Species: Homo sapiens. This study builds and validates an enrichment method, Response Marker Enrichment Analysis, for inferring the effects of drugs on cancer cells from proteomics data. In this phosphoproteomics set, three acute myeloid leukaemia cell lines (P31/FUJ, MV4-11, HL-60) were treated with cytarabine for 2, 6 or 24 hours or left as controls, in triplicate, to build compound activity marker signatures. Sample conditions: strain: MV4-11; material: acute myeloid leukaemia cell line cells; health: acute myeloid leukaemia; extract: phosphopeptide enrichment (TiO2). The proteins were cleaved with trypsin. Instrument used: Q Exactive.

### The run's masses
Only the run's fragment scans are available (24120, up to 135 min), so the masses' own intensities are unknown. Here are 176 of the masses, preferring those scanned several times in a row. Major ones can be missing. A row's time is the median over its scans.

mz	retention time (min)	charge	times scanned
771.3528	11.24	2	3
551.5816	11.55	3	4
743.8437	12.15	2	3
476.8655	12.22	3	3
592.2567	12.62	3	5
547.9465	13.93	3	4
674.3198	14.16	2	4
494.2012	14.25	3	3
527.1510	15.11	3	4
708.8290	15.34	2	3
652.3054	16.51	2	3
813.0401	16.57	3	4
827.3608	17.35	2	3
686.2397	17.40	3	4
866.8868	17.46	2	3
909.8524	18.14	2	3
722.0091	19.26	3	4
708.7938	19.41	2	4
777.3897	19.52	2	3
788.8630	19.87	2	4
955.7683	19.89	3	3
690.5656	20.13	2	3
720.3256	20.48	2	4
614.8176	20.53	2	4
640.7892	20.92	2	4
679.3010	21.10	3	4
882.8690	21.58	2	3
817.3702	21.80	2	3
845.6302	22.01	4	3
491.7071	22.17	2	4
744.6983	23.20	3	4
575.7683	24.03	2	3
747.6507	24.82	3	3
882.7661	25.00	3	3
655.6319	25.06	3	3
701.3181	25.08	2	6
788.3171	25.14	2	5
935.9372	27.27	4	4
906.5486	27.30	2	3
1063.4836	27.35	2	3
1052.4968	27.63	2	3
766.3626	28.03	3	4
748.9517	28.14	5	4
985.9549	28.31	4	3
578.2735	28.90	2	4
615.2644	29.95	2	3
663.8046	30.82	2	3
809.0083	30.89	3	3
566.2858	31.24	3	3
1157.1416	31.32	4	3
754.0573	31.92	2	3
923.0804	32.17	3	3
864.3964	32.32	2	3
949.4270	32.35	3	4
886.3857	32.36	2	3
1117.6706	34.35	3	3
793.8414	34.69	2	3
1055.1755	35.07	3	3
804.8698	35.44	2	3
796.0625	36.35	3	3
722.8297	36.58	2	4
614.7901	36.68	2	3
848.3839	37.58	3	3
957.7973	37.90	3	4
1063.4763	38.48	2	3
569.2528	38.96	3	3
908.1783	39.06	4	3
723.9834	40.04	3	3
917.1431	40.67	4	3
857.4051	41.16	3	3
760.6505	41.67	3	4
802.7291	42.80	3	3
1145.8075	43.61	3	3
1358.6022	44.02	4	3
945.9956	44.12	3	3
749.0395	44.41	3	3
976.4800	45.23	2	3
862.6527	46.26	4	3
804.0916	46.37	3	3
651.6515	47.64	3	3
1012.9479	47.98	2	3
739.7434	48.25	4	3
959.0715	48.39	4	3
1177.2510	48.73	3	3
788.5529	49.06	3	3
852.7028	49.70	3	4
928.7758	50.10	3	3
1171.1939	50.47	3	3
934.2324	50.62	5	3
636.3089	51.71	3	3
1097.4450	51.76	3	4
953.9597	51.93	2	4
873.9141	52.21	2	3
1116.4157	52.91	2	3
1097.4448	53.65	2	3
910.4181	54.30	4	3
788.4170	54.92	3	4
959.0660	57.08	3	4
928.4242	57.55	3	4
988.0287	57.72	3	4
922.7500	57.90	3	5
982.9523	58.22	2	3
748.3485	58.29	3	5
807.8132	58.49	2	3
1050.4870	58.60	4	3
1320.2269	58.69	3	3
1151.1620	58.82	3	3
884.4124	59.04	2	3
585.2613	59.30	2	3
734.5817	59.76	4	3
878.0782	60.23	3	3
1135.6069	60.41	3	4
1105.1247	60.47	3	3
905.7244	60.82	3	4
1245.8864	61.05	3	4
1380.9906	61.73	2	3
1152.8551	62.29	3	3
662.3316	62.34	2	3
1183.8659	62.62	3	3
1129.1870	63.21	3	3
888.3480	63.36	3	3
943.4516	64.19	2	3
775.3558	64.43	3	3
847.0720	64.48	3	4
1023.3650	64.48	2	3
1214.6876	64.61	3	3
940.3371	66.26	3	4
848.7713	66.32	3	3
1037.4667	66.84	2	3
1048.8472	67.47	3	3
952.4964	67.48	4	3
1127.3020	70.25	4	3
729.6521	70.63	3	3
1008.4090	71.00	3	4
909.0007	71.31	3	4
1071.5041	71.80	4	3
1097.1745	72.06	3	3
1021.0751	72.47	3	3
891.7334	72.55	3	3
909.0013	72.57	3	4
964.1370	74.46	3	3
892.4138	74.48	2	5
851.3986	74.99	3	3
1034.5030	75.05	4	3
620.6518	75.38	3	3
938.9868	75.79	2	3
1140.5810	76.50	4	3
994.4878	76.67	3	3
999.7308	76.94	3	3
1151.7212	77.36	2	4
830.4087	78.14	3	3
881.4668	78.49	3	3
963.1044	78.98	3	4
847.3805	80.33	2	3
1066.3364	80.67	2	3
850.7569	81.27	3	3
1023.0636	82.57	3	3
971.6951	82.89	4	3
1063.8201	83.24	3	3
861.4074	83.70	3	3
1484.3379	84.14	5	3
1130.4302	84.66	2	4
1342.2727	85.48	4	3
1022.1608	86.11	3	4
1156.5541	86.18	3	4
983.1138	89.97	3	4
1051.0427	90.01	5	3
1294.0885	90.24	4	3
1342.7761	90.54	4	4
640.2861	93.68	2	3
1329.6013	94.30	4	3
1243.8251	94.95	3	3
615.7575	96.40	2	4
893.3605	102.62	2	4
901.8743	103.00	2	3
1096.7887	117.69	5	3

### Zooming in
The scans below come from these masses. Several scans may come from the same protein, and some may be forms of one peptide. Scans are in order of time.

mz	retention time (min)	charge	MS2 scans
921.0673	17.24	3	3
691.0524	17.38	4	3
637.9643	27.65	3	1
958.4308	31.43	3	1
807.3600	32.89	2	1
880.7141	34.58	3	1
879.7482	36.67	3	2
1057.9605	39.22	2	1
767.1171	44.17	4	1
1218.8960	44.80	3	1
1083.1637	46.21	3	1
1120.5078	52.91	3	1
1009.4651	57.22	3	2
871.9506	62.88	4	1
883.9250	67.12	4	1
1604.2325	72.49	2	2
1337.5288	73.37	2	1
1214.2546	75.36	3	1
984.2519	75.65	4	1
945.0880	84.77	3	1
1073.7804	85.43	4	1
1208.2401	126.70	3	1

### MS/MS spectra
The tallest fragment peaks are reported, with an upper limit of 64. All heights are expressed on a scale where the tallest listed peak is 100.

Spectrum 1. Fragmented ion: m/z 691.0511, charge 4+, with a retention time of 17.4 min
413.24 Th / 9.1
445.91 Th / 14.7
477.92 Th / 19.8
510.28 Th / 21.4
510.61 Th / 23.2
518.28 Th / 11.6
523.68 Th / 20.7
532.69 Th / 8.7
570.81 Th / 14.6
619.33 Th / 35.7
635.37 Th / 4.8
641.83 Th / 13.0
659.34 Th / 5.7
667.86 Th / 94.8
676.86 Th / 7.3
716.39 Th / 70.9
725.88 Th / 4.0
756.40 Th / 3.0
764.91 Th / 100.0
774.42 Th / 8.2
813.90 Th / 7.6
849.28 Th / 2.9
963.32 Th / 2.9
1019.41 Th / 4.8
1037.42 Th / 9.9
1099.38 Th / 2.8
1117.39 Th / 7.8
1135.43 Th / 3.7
Peptide matches:
1. S[+79.9663]HSGTSPDNTAPPPPPPRPQPSHS[+79.9663]R, speculative
2. S[+79.9663]HSGTSPDNTAPPPPPPRPQPS[+79.9663]HSR, speculative
3. SHSGTS[+79.9663]PDNTAPPPPPPRPQPSHS[+79.9663]R, speculative
4. SHSGTS[+79.9663]PDNTAPPPPPPRPQPS[+79.9663]HSR, speculative
The fragments leave the site open.
From: RalBP1-associated Eps domain-containing protein 1 (REPS1, Q96D71), if the peptide is right
Fragment assignments, assuming the first: b10-H2O++ at 523.68, b10++ at 532.69, y10-H3PO4++ at 570.81, y11-H3PO4++ at 619.33, y12-H3PO4++ at 667.86, y13-H3PO4++ at 716.39, y14-H3PO4++ at 764.91, y14++ at 813.90, b8 at 849.28, b9 at 963.32, b11-H3PO4 at 1037.42, b11-H2O at 1117.39

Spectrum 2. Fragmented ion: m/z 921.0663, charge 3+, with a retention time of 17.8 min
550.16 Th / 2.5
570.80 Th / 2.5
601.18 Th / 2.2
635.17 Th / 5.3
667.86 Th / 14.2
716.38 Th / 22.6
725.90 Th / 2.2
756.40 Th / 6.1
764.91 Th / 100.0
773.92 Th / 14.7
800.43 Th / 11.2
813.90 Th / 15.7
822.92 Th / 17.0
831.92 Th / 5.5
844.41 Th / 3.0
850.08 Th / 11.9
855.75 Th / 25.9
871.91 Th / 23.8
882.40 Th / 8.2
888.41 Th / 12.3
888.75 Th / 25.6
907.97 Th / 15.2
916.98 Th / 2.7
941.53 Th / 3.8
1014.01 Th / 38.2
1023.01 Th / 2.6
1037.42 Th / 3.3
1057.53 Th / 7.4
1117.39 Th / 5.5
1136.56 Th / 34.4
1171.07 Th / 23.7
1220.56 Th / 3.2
Peptide matches:
1. S[+79.9663]HSGTSPDNTAPPPPPPRPQPSHS[+79.9663]R, speculative
2. S[+79.9663]HSGTSPDNTAPPPPPPRPQPS[+79.9663]HSR, speculative
3. SHS[+79.9663]GTSPDNTAPPPPPPRPQPS[+79.9663]HSR, speculative
4. SHS[+79.9663]GTSPDNTAPPPPPPRPQPSHS[+79.9663]R, speculative
The fragments leave the site open.
From: RalBP1-associated Eps domain-containing protein 1 (REPS1, Q96D71)
Fragment assignments, assuming the first: b5 at 550.16, y10-H3PO4++ at 570.80, y12-H3PO4++ at 667.86, y13-H3PO4++ at 716.38, y14-H3PO4++ at 764.91, y15-H3PO4++ at 800.43, y14++ at 813.90, precursor-H3PO4+++ at 888.41, precursor-H3PO4+++ M+1 at 888.75, y17-H3PO4++ at 907.97, y19-H3PO4++ at 1014.01, b11-H3PO4 at 1037.42, y20-H3PO4++ at 1057.53, b11-H2O at 1117.39, y22-H3PO4++ at 1136.56, y10-H2O at 1220.56

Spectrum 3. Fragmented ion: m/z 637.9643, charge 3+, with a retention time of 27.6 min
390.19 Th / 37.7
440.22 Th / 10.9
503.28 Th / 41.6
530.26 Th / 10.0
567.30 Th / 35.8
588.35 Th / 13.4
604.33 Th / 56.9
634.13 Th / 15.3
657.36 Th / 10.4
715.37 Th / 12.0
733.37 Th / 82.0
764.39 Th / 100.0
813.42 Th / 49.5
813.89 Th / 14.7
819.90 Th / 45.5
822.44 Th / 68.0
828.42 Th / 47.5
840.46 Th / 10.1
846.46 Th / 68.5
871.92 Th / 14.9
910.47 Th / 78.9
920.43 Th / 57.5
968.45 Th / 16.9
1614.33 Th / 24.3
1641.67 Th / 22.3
Peptide matches:
1. ASQSRPNS[+79.9663]SALETLGGEK, tentative
2. ASQSRPNSS[+79.9663]ALETLGGEK, speculative
3. ASQS[+79.9663]RPNSSALETLGGEK, speculative
The fragments leave the site open.
From: Serine/threonine-protein kinase 10 (STK10, O94804)
Fragment assignments, assuming the first: y4 at 390.19, y5 at 503.28, b5 at 530.26, y6 at 604.33, y7-H2O at 715.37, y7 at 733.37, y15-H3PO4++ at 764.39, y16-H3PO4++ at 828.42, y8 at 846.46, y17-H3PO4++ at 871.92, b10-H3PO4 at 968.45

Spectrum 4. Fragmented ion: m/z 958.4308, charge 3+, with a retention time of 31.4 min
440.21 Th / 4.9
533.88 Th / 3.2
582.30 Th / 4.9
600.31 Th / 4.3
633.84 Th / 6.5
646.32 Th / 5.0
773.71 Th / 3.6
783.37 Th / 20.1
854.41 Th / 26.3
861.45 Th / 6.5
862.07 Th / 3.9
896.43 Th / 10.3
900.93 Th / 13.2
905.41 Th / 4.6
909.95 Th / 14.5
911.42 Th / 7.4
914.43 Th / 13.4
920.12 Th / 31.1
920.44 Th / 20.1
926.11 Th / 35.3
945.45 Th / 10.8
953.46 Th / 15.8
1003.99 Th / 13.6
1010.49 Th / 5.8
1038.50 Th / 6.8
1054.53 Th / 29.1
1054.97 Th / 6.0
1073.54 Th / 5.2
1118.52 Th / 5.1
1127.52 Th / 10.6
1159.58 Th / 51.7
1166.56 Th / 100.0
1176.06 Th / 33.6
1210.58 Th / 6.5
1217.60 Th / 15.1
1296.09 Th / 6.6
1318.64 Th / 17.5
Peptide matches:
1. RAPSTSPS[+79.9663]FEGTQETYTVAHEENVR, speculative
2. RAPSTS[+79.9663]PSFEGTQETYTVAHEENVR, speculative
3. RAPSTSPSFEGT[+79.9663]QETYTVAHEENVR, speculative
4. RAPS[+79.9663]TSPSFEGTQETYTVAHEENVR, speculative
The fragments leave the site open.
From: MAPK regulated corepressor interacting protein 2 (MCRIP2, Q9BUT9)
Fragment assignments, assuming the first: b6-H2O at 582.30, b6 at 600.31, y5 at 646.32, y6 at 783.37, y7 at 854.41, y8 at 953.46, y9 at 1054.53, y10 at 1217.60, y11 at 1318.64

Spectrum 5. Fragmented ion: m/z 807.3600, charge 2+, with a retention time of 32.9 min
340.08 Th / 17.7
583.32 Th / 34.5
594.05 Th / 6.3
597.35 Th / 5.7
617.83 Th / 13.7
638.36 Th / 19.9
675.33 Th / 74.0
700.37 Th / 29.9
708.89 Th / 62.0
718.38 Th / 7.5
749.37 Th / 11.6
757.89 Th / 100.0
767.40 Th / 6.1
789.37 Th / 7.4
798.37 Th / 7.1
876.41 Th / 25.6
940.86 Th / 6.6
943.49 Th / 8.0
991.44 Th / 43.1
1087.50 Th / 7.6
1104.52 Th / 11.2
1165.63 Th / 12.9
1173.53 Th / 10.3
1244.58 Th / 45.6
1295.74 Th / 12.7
Peptide matches:
1. ASLAS[+79.9663]LDSNPSTNEK, good
From: Dedicator of cytokinesis protein 10 (DOCK10, Q96BY6)
Fragment assignments: y6 at 675.33, y7 at 789.37, y8 at 876.41, y9 at 991.44, y10-NH3 at 1087.50, y10 at 1104.52, y11-H3PO4 at 1173.53, y12-H3PO4 at 1244.58

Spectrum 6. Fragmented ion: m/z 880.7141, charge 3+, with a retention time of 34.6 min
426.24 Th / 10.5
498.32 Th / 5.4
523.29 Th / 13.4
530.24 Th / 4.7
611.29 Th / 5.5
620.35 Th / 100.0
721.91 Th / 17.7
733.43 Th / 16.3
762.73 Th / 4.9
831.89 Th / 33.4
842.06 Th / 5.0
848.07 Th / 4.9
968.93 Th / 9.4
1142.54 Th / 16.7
Peptide matches:
1. HAASYSSDSENQGSYS[+79.9663]GVIPPPPGR, speculative
2. HAASYSSDSENQGS[+79.9663]YSGVIPPPPGR, speculative
3. HAASYSSDSENQGSY[+79.9663]SGVIPPPPGR, speculative
4. HAASYS[+79.9663]SDSENQGSYSGVIPPPPGR, speculative
The fragments leave the site open.
From: RalBP1-associated Eps domain-containing protein 1 (REPS1, Q96D71), if the peptide is right
Fragment assignments, assuming the first: y4 at 426.24, y5 at 523.29, b5 at 530.24, y6 at 620.35, y7 at 733.43, precursor-H3PO4+++ at 848.07, y18++ at 968.93

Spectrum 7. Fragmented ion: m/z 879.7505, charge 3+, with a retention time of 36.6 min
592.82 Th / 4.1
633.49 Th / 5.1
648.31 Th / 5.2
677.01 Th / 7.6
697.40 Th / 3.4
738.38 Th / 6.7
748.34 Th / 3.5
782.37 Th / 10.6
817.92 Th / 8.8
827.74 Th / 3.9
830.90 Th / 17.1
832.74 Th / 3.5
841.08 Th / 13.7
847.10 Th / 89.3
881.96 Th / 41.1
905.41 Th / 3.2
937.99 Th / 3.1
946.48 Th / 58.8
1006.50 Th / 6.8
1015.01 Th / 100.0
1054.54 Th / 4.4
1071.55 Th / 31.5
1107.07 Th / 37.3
Peptide matches:
1. S[+79.9663]QEALHEQSSYILSSAETPARPR, good
From: Ubiquitin carboxyl-terminal hydrolase 40 (USP40, Q9NVE5)
Fragment assignments: y11++ at 592.82, b6-H3PO4 at 648.31, y6 at 697.40, y20+++ at 738.38, y15++ at 817.92, precursor-H3PO4+++ at 847.10, y16++ at 881.96, b8-H3PO4 at 905.41, y17++ at 946.48, y18-NH3++ at 1006.50, y18++ at 1015.01, y10-NH3 at 1054.54, y10 at 1071.55, y20++ at 1107.07

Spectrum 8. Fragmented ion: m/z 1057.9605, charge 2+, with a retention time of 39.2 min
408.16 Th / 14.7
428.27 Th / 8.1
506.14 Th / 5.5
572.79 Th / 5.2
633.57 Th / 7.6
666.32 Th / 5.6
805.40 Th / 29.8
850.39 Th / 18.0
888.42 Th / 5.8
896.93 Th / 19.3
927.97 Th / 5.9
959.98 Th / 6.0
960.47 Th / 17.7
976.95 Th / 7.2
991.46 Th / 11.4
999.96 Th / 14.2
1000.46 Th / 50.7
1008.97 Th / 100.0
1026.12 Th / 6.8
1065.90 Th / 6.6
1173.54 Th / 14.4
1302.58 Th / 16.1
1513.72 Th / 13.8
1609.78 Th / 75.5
Peptide matches:
1. HS[+79.9663]SNPPLESHVGWVMDSR, speculative
2. HSS[+79.9663]NPPLESHVGWVMDSR, speculative
The fragments leave the site open.
From: La-related protein 1 (LARP1, Q6PKG0), if the peptide is right
Fragment assignments, assuming the first: b4-H3PO4 at 408.16, b4 at 506.14, y14++ at 805.40, y7 at 850.39, y16-H2O++ at 896.93, precursor-H3PO4++ at 1008.97, y10 at 1173.54, y11 at 1302.58, y14 at 1609.78

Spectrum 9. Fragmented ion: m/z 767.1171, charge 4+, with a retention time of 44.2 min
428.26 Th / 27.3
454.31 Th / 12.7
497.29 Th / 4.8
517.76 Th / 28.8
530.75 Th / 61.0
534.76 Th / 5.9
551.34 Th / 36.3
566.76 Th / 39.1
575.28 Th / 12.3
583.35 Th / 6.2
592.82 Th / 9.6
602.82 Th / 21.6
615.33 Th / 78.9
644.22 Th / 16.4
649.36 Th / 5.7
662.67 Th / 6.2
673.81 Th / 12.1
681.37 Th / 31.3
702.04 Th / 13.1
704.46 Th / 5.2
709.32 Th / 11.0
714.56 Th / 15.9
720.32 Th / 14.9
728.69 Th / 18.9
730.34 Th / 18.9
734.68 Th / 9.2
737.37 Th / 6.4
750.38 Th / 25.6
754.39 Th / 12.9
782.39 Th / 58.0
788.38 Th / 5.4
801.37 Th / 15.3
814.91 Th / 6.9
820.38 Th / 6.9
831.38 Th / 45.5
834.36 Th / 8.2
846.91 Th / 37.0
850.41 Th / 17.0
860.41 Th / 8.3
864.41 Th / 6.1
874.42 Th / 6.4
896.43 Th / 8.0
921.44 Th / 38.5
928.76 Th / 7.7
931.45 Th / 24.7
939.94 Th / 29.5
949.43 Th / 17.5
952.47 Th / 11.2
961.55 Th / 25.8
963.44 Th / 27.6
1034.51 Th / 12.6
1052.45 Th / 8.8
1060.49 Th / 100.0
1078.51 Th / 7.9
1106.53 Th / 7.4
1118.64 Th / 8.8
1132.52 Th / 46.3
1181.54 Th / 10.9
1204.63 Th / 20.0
Peptide matches:
1. LGIAVIHGEAQDAESDLVDGRHS[+79.9663]PPM[+15.9949]VR, good
From: Phosphoribosyl pyrophosphate synthase-associated protein 2 (PRPSAP2, O60256)
Fragment assignments: b5 at 454.31, y9-H3PO4++ at 517.76, y9-CH4SO++ at 534.76, y5-CH4SO at 551.34, y9++ at 566.76, y10-H3PO4++ at 575.28, b12++ at 602.82, y5 at 615.33, y11++ at 673.81, b7 at 704.46, y12++ at 730.34, b15-H2O++ at 737.37, y14-H3PO4++ at 782.39, y14++ at 831.38, y15-H3PO4++ at 846.91, y17-H3PO4++ at 939.94, b10 at 961.55, y9-H3PO4 at 1034.51, y9 at 1132.52, b12 at 1204.63

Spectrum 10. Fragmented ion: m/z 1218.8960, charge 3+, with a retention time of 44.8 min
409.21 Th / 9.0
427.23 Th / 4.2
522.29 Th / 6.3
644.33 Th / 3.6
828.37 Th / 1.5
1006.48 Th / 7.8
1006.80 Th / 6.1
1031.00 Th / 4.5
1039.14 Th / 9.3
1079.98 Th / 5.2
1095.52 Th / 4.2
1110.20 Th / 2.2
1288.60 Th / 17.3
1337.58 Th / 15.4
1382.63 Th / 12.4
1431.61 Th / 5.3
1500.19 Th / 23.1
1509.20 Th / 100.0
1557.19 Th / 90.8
Peptide matches:
1. DLPTIPGVTSPSSDEPPMEASQSHLRNS[+79.9663]PEDKR, speculative
2. DLPTIPGVTSPSSDEPPMEASQS[+79.9663]HLRNSPEDKR, speculative
3. DLPTIPGVTSPSSDEPPMEAS[+79.9663]QSHLRNSPEDKR, speculative
The fragments leave the site open.
From: Eukaryotic translation initiation factor 4E-binding protein 1 (EIF4EBP1, Q13541), if the peptide is right
Fragment assignments, assuming the first: b4-H2O at 409.21, b5-H2O at 522.29, y5 at 644.33, y18-H3PO4++ at 1031.00, y18++ at 1079.98, y19-H3PO4++ at 1095.52, y23-H3PO4++ at 1288.60, y23++ at 1337.58, y25-H3PO4++ at 1382.63, y25++ at 1431.61, y28-H3PO4++ at 1509.20

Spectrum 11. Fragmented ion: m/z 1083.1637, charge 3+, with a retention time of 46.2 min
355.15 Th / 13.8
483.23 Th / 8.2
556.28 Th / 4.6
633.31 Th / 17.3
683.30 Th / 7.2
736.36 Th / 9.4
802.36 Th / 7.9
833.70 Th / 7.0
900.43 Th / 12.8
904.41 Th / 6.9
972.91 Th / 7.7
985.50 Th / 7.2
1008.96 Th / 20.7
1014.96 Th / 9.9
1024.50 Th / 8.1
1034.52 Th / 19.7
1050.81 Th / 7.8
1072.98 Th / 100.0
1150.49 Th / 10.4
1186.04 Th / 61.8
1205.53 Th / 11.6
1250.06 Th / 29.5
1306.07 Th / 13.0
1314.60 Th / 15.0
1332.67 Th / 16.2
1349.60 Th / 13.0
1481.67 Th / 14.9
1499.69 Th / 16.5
Peptide matches:
1. LSFASETPLEKEPHS[+79.9663]PADQPEQQAESTLT, good
From: Zinc finger protein 106 (ZNF106, Q9H2Y7)
Fragment assignments: int(PEQQAE) at 683.30, b7 at 736.36, b18++ at 1008.96, b19++ at 1072.98, b21++ at 1186.04, b22++ at 1250.06, b12 at 1332.67, b24++ at 1349.60

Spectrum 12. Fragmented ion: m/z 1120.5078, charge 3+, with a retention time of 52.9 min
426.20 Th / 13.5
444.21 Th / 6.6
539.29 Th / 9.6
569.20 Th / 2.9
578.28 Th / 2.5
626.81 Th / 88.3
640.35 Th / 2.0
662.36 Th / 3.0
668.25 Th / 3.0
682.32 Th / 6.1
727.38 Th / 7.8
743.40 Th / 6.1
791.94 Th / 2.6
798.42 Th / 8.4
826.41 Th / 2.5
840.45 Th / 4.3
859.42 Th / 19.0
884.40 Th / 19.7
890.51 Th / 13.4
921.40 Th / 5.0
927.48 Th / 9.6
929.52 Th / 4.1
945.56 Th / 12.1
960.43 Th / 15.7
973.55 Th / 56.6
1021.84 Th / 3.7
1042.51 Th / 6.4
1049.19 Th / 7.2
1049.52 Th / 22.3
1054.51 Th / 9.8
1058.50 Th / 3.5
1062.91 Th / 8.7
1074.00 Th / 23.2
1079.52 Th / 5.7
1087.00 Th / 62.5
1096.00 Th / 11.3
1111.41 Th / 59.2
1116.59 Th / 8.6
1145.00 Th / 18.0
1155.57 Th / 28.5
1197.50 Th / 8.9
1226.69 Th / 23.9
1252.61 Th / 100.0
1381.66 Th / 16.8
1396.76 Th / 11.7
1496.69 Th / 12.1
Peptide matches:
1. T[+79.9663]PPRDLPTIPGVTS[+79.9663]PSSDEPPMEASQSHLR, fair
2. T[+79.9663]PPRDLPTIPGVT[+79.9663]SPSSDEPPMEASQSHLR, speculative
The fragments leave the site open.
From: Eukaryotic translation initiation factor 4E-binding protein 1 (EIF4EBP1, Q13541), if the peptide is right
Fragment assignments, assuming the first: y10++ at 578.28, y11++ at 626.81, y5 at 640.35, b6-H3PO4 at 662.36, y12-H2O++ at 682.32, y6 at 727.38, y7 at 798.42, y16++ at 884.40, y8 at 927.48, b9-H3PO4 at 973.55, b9-NH3 at 1054.51, y9 at 1058.50, y21-H3PO4++ at 1096.00, y21++ at 1145.00, y10 at 1155.57, b12-H3PO4 at 1226.69, y11 at 1252.61, y12 at 1381.66, y13 at 1496.69

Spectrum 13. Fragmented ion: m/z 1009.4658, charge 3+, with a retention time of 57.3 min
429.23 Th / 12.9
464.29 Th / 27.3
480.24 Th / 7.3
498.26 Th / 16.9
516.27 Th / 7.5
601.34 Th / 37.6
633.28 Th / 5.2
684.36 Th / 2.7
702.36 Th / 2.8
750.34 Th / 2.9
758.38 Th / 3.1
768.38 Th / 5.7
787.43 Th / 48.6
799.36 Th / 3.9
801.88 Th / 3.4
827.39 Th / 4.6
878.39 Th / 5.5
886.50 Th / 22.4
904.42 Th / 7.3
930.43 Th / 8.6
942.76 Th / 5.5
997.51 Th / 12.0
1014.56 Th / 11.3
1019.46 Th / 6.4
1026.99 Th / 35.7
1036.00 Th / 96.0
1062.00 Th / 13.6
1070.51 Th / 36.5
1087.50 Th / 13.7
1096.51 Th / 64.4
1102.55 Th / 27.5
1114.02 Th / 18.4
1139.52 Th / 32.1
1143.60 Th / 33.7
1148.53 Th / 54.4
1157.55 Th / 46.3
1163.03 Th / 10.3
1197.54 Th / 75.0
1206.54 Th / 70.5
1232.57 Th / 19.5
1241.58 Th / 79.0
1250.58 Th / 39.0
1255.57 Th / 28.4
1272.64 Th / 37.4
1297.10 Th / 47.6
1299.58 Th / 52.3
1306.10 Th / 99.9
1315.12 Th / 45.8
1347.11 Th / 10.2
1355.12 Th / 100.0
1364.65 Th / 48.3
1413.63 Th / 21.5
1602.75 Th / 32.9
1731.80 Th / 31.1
Peptide matches:
1. SLVESVSSS[+79.9663]PNKESNEEEQVWHFLGK, firm
From: Inorganic pyrophosphatase 2, mitochondrial (PPA2, Q9H2U2)
Fragment assignments: b4 at 429.23, y4 at 464.29, b5-H2O at 498.26, b5 at 516.27, y5 at 601.34, b7-H2O at 684.36, b7 at 702.36, y12++ at 758.38, y6 at 787.43, y13++ at 801.88, y7 at 886.50, y15++ at 930.43, y24+++ at 942.76, y8-NH3 at 997.51, y8 at 1014.56, y17-H2O++ at 1026.99, y17++ at 1036.00, y18-H3PO4++ at 1070.51, y19-H3PO4++ at 1114.02, y9 at 1143.60, y20-H3PO4++ at 1157.55, y19++ at 1163.03, y20-H2O++ at 1197.54, y20++ at 1206.54, y22-H3PO4++ at 1250.58, y10 at 1272.64, y22++ at 1299.58, y23-H3PO4++ at 1315.12, y23-H2O++ at 1355.12, y24-H3PO4++ at 1364.65, y24++ at 1413.63, y13 at 1602.75, y14 at 1731.80

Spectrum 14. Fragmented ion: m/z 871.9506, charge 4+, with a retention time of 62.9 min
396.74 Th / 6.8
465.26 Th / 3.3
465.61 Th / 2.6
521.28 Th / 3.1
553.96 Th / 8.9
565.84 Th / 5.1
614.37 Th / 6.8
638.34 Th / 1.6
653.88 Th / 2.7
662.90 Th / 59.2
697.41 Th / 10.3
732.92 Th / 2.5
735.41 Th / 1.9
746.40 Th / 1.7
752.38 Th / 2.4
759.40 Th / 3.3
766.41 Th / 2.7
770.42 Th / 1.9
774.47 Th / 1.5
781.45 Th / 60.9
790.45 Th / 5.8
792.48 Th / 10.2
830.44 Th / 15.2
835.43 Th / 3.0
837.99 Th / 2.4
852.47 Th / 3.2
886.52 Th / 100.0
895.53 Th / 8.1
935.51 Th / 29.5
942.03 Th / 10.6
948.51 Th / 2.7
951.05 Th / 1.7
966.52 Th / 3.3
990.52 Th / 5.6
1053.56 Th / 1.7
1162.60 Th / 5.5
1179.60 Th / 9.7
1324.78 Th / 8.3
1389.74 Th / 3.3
Peptide matches:
1. ILEGPQQSLSGS[+79.9663]PLQPIPAS[+79.9663]PPPQIPPGLRPR, fair
2. ILEGPQQSLS[+79.9663]GSPLQPIPAS[+79.9663]PPPQIPPGLRPR, speculative
The fragments leave the site open.
From: DNA-directed RNA polymerase I subunit RPA34 (POLR1G, O15446)
Fragment assignments, assuming the first: y7++ at 396.74, y15+++ at 553.96, y10++ at 565.84, y11++ at 614.37, b6 at 638.34, y12++ at 662.90, y13-H3PO4++ at 697.41, y14-H3PO4++ at 732.92, y13++ at 746.40, b7 at 766.41, y15-H3PO4++ at 781.45, y7 at 792.48, y15++ at 830.44, b8-H2O at 835.43, y16-H3PO4++ at 837.99, y17-H3PO4++ at 886.52, y17++ at 935.51, b9-H2O at 948.51, b9 at 966.52, y18-H2O++ at 990.52, b10 at 1053.56, b12-H3PO4 at 1179.60, y12 at 1324.78, b14-H3PO4 at 1389.74

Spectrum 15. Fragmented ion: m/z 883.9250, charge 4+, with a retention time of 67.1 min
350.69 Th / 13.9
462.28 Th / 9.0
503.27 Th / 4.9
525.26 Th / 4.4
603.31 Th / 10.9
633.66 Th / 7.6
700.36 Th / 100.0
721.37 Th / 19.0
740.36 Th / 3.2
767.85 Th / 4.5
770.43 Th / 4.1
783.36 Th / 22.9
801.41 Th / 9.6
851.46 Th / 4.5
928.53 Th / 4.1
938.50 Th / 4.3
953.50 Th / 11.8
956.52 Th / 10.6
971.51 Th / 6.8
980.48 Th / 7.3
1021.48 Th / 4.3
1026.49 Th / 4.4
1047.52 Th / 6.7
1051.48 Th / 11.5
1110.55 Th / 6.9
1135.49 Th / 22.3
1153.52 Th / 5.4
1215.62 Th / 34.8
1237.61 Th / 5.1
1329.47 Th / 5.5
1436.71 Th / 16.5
Peptide matches:
1. GAMPPAPVPAGTPAPPGPATMMPDGTLGLT[+79.9663]PPTTER via the M+1 peak, speculative
2. GAMPPAPVPAGTPAPPGPATMMPDGT[+79.9663]LGLTPPTTER via the M+1 peak, speculative
The fragments leave the site open.
From: Non-POU domain-containing octamer-binding protein (NONO, Q15233), if the peptide is right
Fragment assignments, assuming the first: y6++ at 350.69, b6 at 525.26, y5 at 603.31, y6 at 700.36, b8 at 721.37, y14++ at 767.85, y9-H3PO4 at 953.50, b12 at 1047.52, y9 at 1051.48, b14 at 1215.62

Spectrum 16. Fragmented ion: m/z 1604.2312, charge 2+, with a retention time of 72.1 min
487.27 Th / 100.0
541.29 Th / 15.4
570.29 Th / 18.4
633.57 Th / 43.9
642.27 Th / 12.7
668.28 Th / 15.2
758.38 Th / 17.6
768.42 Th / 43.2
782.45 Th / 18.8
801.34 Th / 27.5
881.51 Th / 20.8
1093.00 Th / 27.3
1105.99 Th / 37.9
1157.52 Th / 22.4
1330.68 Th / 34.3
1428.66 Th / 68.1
Peptide matches:
1. VVLGDGVQLPPGDYS[+79.9663]TTPGGTLFSTT[+79.9663]PGGTR, speculative
2. VVLGDGVQLPPGDYSTT[+79.9663]PGGTLFSTT[+79.9663]PGGTR, speculative
3. VVLGDGVQLPPGDY[+79.9663]STTPGGTLFSTT[+79.9663]PGGTR, speculative
The fragments leave the site open.
From: Eukaryotic translation initiation factor 4E-binding protein 1 (EIF4EBP1, Q13541), if the peptide is right
Fragment assignments, assuming the first: y5 at 487.27, b6 at 541.29, y6-H3PO4 at 570.29, y6 at 668.28, y8-H3PO4 at 758.38, b8 at 768.42, b9 at 881.51, y14-H3PO4 at 1330.68, y14 at 1428.66

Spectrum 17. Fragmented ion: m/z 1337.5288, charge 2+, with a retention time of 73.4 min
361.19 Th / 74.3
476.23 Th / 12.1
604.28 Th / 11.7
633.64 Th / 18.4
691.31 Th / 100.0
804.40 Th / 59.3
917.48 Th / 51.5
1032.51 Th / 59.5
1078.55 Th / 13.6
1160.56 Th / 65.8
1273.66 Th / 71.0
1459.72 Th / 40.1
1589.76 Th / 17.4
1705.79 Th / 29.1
Peptide matches:
1. EEENADS[+79.9663]DDEGELQDLLSQDWR via the M+1 peak, good
Fragment assignments: y2 at 361.19, y3 at 476.23, y4 at 604.28, y5 at 691.31, y6 at 804.40, y7 at 917.48, y8 at 1032.51, y9 at 1160.56, y10 at 1273.66, y12 at 1459.72

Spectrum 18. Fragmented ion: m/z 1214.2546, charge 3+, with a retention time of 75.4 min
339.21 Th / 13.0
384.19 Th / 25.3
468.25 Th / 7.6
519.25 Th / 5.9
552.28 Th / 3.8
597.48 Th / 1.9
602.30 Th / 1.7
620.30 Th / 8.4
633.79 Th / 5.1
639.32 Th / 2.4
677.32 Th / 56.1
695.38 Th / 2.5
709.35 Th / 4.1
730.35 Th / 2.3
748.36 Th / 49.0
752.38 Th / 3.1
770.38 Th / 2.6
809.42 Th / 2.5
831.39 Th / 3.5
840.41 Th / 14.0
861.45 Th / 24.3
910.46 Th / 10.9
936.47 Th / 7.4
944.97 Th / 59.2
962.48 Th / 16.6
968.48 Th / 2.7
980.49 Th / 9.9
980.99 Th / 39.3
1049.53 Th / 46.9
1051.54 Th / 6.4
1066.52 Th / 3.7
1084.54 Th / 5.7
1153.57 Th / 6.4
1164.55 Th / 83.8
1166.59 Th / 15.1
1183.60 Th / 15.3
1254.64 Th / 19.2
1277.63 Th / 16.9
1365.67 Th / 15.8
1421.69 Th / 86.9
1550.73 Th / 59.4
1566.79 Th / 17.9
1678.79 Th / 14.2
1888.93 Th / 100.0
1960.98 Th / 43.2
Peptide matches:
1. AVSQ[+0.9840]LIADAGIGGS[+79.9663]RFQHSLAITNNFANGDKQMK, speculative
2. AVSQLIADAGIGGS[+79.9663]RFQHSLAITNNFANGDKQMK via the M+1 peak, speculative
3. YILSGEGAGIVFT[+79.9663]IDDTTGDIHAIQRLDREER, speculative
From: Dedicator of cytokinesis protein 10 (DOCK10, Q96BY6), if the peptide is right
Fragment assignments, assuming the first: y11++ at 633.79, b15-H2O++ at 730.35, b10-NH3 at 910.46, y17-NH3++ at 936.47, y17++ at 944.97, y26++ at 1421.69, y17 at 1888.93

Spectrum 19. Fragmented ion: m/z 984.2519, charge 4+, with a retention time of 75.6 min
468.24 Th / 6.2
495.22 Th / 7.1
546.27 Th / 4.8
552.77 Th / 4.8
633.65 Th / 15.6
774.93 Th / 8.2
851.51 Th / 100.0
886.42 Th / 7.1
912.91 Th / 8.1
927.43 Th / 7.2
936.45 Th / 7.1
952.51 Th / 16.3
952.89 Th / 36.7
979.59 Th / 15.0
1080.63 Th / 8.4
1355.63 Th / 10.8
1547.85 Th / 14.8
Peptide matches:
1. SQLSFLPTEAQAQVSPPPPY[+79.9663]PAPQELTQPLLQQPR, speculative
2. SQLSFLPTEAQAQVS[+79.9663]PPPPYPAPQELTQPLLQQPR, speculative
3. S[+79.9663]QLSFLPTEAQAQVSPPPPYPAPQELTQPLLQQPR, speculative
The fragments leave the site open.
From: CREB-regulated transcription coactivator 3 (CRTC3, Q6UUV7), if the peptide is right
Fragment assignments, assuming the first: y7 at 851.51, y8 at 979.59, y9 at 1080.63, y13 at 1547.85

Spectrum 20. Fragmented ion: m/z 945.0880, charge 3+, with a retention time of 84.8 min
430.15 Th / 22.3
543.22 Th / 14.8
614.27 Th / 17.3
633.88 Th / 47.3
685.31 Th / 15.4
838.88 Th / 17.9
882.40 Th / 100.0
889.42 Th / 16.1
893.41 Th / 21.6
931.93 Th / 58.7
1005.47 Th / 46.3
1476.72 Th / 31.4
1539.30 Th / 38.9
Peptide matches:
1. NLNDS[+79.9663]SLFVSAEEFGHLLDENMGSK, tentative
2. NLNDSS[+79.9663]LFVSAEEFGHLLDENMGSK, speculative
The fragments leave the site open.
From: CCAAT/enhancer-binding protein zeta (CEBPZ, Q03701), if the peptide is right
Fragment assignments, assuming the first: y15++ at 838.88, y16++ at 882.40, y8 at 893.41, y17++ at 931.93, y18++ at 1005.47

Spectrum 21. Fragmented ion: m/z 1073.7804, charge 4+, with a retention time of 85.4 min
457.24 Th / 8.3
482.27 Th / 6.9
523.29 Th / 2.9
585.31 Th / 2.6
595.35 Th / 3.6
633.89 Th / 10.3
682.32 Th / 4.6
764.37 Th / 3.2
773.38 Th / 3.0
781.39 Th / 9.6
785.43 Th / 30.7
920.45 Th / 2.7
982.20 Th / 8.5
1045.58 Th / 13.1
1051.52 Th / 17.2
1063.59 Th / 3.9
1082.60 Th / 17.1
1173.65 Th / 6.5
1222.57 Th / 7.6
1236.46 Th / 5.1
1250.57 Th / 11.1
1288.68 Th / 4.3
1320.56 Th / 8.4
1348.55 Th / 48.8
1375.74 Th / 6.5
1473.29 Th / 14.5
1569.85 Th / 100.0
Peptide matches:
1. RSDS[+79.9663]MTFLGC[+57.0215]IPPNPFEVPLAEAIPLADQPHLLQPNAR, speculative
2. RS[+79.9663]DSMTFLGC[+57.0215]IPPNPFEVPLAEAIPLADQPHLLQPNAR, speculative
3. RSDSMT[+79.9663]FLGC[+57.0215]IPPNPFEVPLAEAIPLADQPHLLQPNAR, speculative
The fragments leave the site open.
From: E3 ubiquitin-protein ligase UBR5 (UBR5, O95071), if the peptide is right
Fragment assignments, assuming the first: y5 at 585.31, int(PLAEAI) at 595.35, int(PPNPFE) at 682.32, y14++ at 785.43, y27+++ at 982.20, y20++ at 1082.60, y10 at 1173.65, b11-H3PO4 at 1250.57, y11 at 1288.68, a11 at 1320.56, b11 at 1348.55, y25++ at 1375.74, y14 at 1569.85

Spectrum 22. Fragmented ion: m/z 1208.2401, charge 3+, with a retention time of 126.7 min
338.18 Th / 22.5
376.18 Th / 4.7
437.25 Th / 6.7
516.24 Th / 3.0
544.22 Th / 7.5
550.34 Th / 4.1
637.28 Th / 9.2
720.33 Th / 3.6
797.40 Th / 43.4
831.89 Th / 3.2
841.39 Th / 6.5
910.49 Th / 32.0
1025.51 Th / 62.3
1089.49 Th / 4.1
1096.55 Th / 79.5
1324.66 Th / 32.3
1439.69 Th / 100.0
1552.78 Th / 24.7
Peptide matches:
1. MNPNSPSITYDISQLFDFIDDLADLSC[+57.0215]LVYR, good
From: Enhancer of rudimentary homolog (ERH, P84090)
Fragment assignments: y2 at 338.18, y3 at 437.25, b5 at 544.22, y4 at 550.34, y6 at 797.40, b8 at 841.39, y7 at 910.49, y8 at 1025.51, y9 at 1096.55, y11 at 1324.66, y12 at 1439.69, y13 at 1552.78

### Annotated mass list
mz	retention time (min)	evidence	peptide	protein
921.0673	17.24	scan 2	S[+79.9663]HSGTSPDNTAPPPPPPRPQPSHS[+79.9663]R (site uncertain)	REPS1
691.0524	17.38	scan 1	S[+79.9663]HSGTSPDNTAPPPPPPRPQPSHS[+79.9663]R (only a guess)	REPS1, if the peptide is right
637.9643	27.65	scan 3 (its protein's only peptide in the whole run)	ASQSRPNS[+79.9663]SALETLGGEK (site uncertain)	STK10 (rests on one peptide)
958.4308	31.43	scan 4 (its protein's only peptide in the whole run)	RAPSTSPS[+79.9663]FEGTQETYTVAHEENVR (site uncertain)	MCRIP2 (rests on one peptide)
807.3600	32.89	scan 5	ASLAS[+79.9663]LDSNPSTNEK	DOCK10
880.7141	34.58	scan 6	HAASYSSDSENQGSYS[+79.9663]GVIPPPPGR (only a guess)	REPS1, if the peptide is right
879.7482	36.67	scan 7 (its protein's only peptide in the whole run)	S[+79.9663]QEALHEQSSYILSSAETPARPR	USP40 (rests on one peptide)
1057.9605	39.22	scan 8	HS[+79.9663]SNPPLESHVGWVMDSR (only a guess)	LARP1, if the peptide is right
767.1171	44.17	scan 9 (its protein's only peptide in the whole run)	LGIAVIHGEAQDAESDLVDGRHS[+79.9663]PPM[+15.9949]VR	PRPSAP2 (rests on one peptide)
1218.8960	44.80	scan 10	DLPTIPGVTSPSSDEPPMEASQSHLRNS[+79.9663]PEDKR (only a guess)	EIF4EBP1, if the peptide is right
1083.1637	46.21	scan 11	LSFASETPLEKEPHS[+79.9663]PADQPEQQAESTLT	ZNF106
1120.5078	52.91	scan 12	T[+79.9663]PPRDLPTIPGVTS[+79.9663]PSSDEPPMEASQSHLR (uncertain)	EIF4EBP1, if the peptide is right
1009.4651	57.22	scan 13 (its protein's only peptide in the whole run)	SLVESVSSS[+79.9663]PNKESNEEEQVWHFLGK	PPA2 (rests on one peptide)
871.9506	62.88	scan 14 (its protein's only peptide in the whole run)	ILEGPQQSLSGS[+79.9663]PLQPIPAS[+79.9663]PPPQIPPGLRPR (site uncertain)	POLR1G (rests on one peptide)
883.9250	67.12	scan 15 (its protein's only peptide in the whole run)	GAMPPAPVPAGTPAPPGPATMMPDGTLGLT[+79.9663]PPTTER via the M+1 peak (only a guess)	NONO, if the peptide is right (rests on one peptide)
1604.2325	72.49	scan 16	VVLGDGVQLPPGDYS[+79.9663]TTPGGTLFSTT[+79.9663]PGGTR (only a guess)	EIF4EBP1, if the peptide is right
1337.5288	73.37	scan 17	EEENADS[+79.9663]DDEGELQDLLSQDWR via the M+1 peak	-
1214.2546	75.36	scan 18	AVSQ[+0.9840]LIADAGIGGS[+79.9663]RFQHSLAITNNFANGDKQMK (only a guess)	DOCK10, if the peptide is right
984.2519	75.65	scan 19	SQLSFLPTEAQAQVSPPPPY[+79.9663]PAPQELTQPLLQQPR (only a guess)	CRTC3, if the peptide is right
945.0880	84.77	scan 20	NLNDS[+79.9663]SLFVSAEEFGHLLDENMGSK (only a guess)	CEBPZ, if the peptide is right
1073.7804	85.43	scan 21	RSDS[+79.9663]MTFLGC[+57.0215]IPPNPFEVPLAEAIPLADQPHLLQPNAR (only a guess)	UBR5, if the peptide is right
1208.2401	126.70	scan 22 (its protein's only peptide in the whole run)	MNPNSPSITYDISQLFDFIDDLADLSC[+57.0215]LVYR	ERH (rests on one peptide)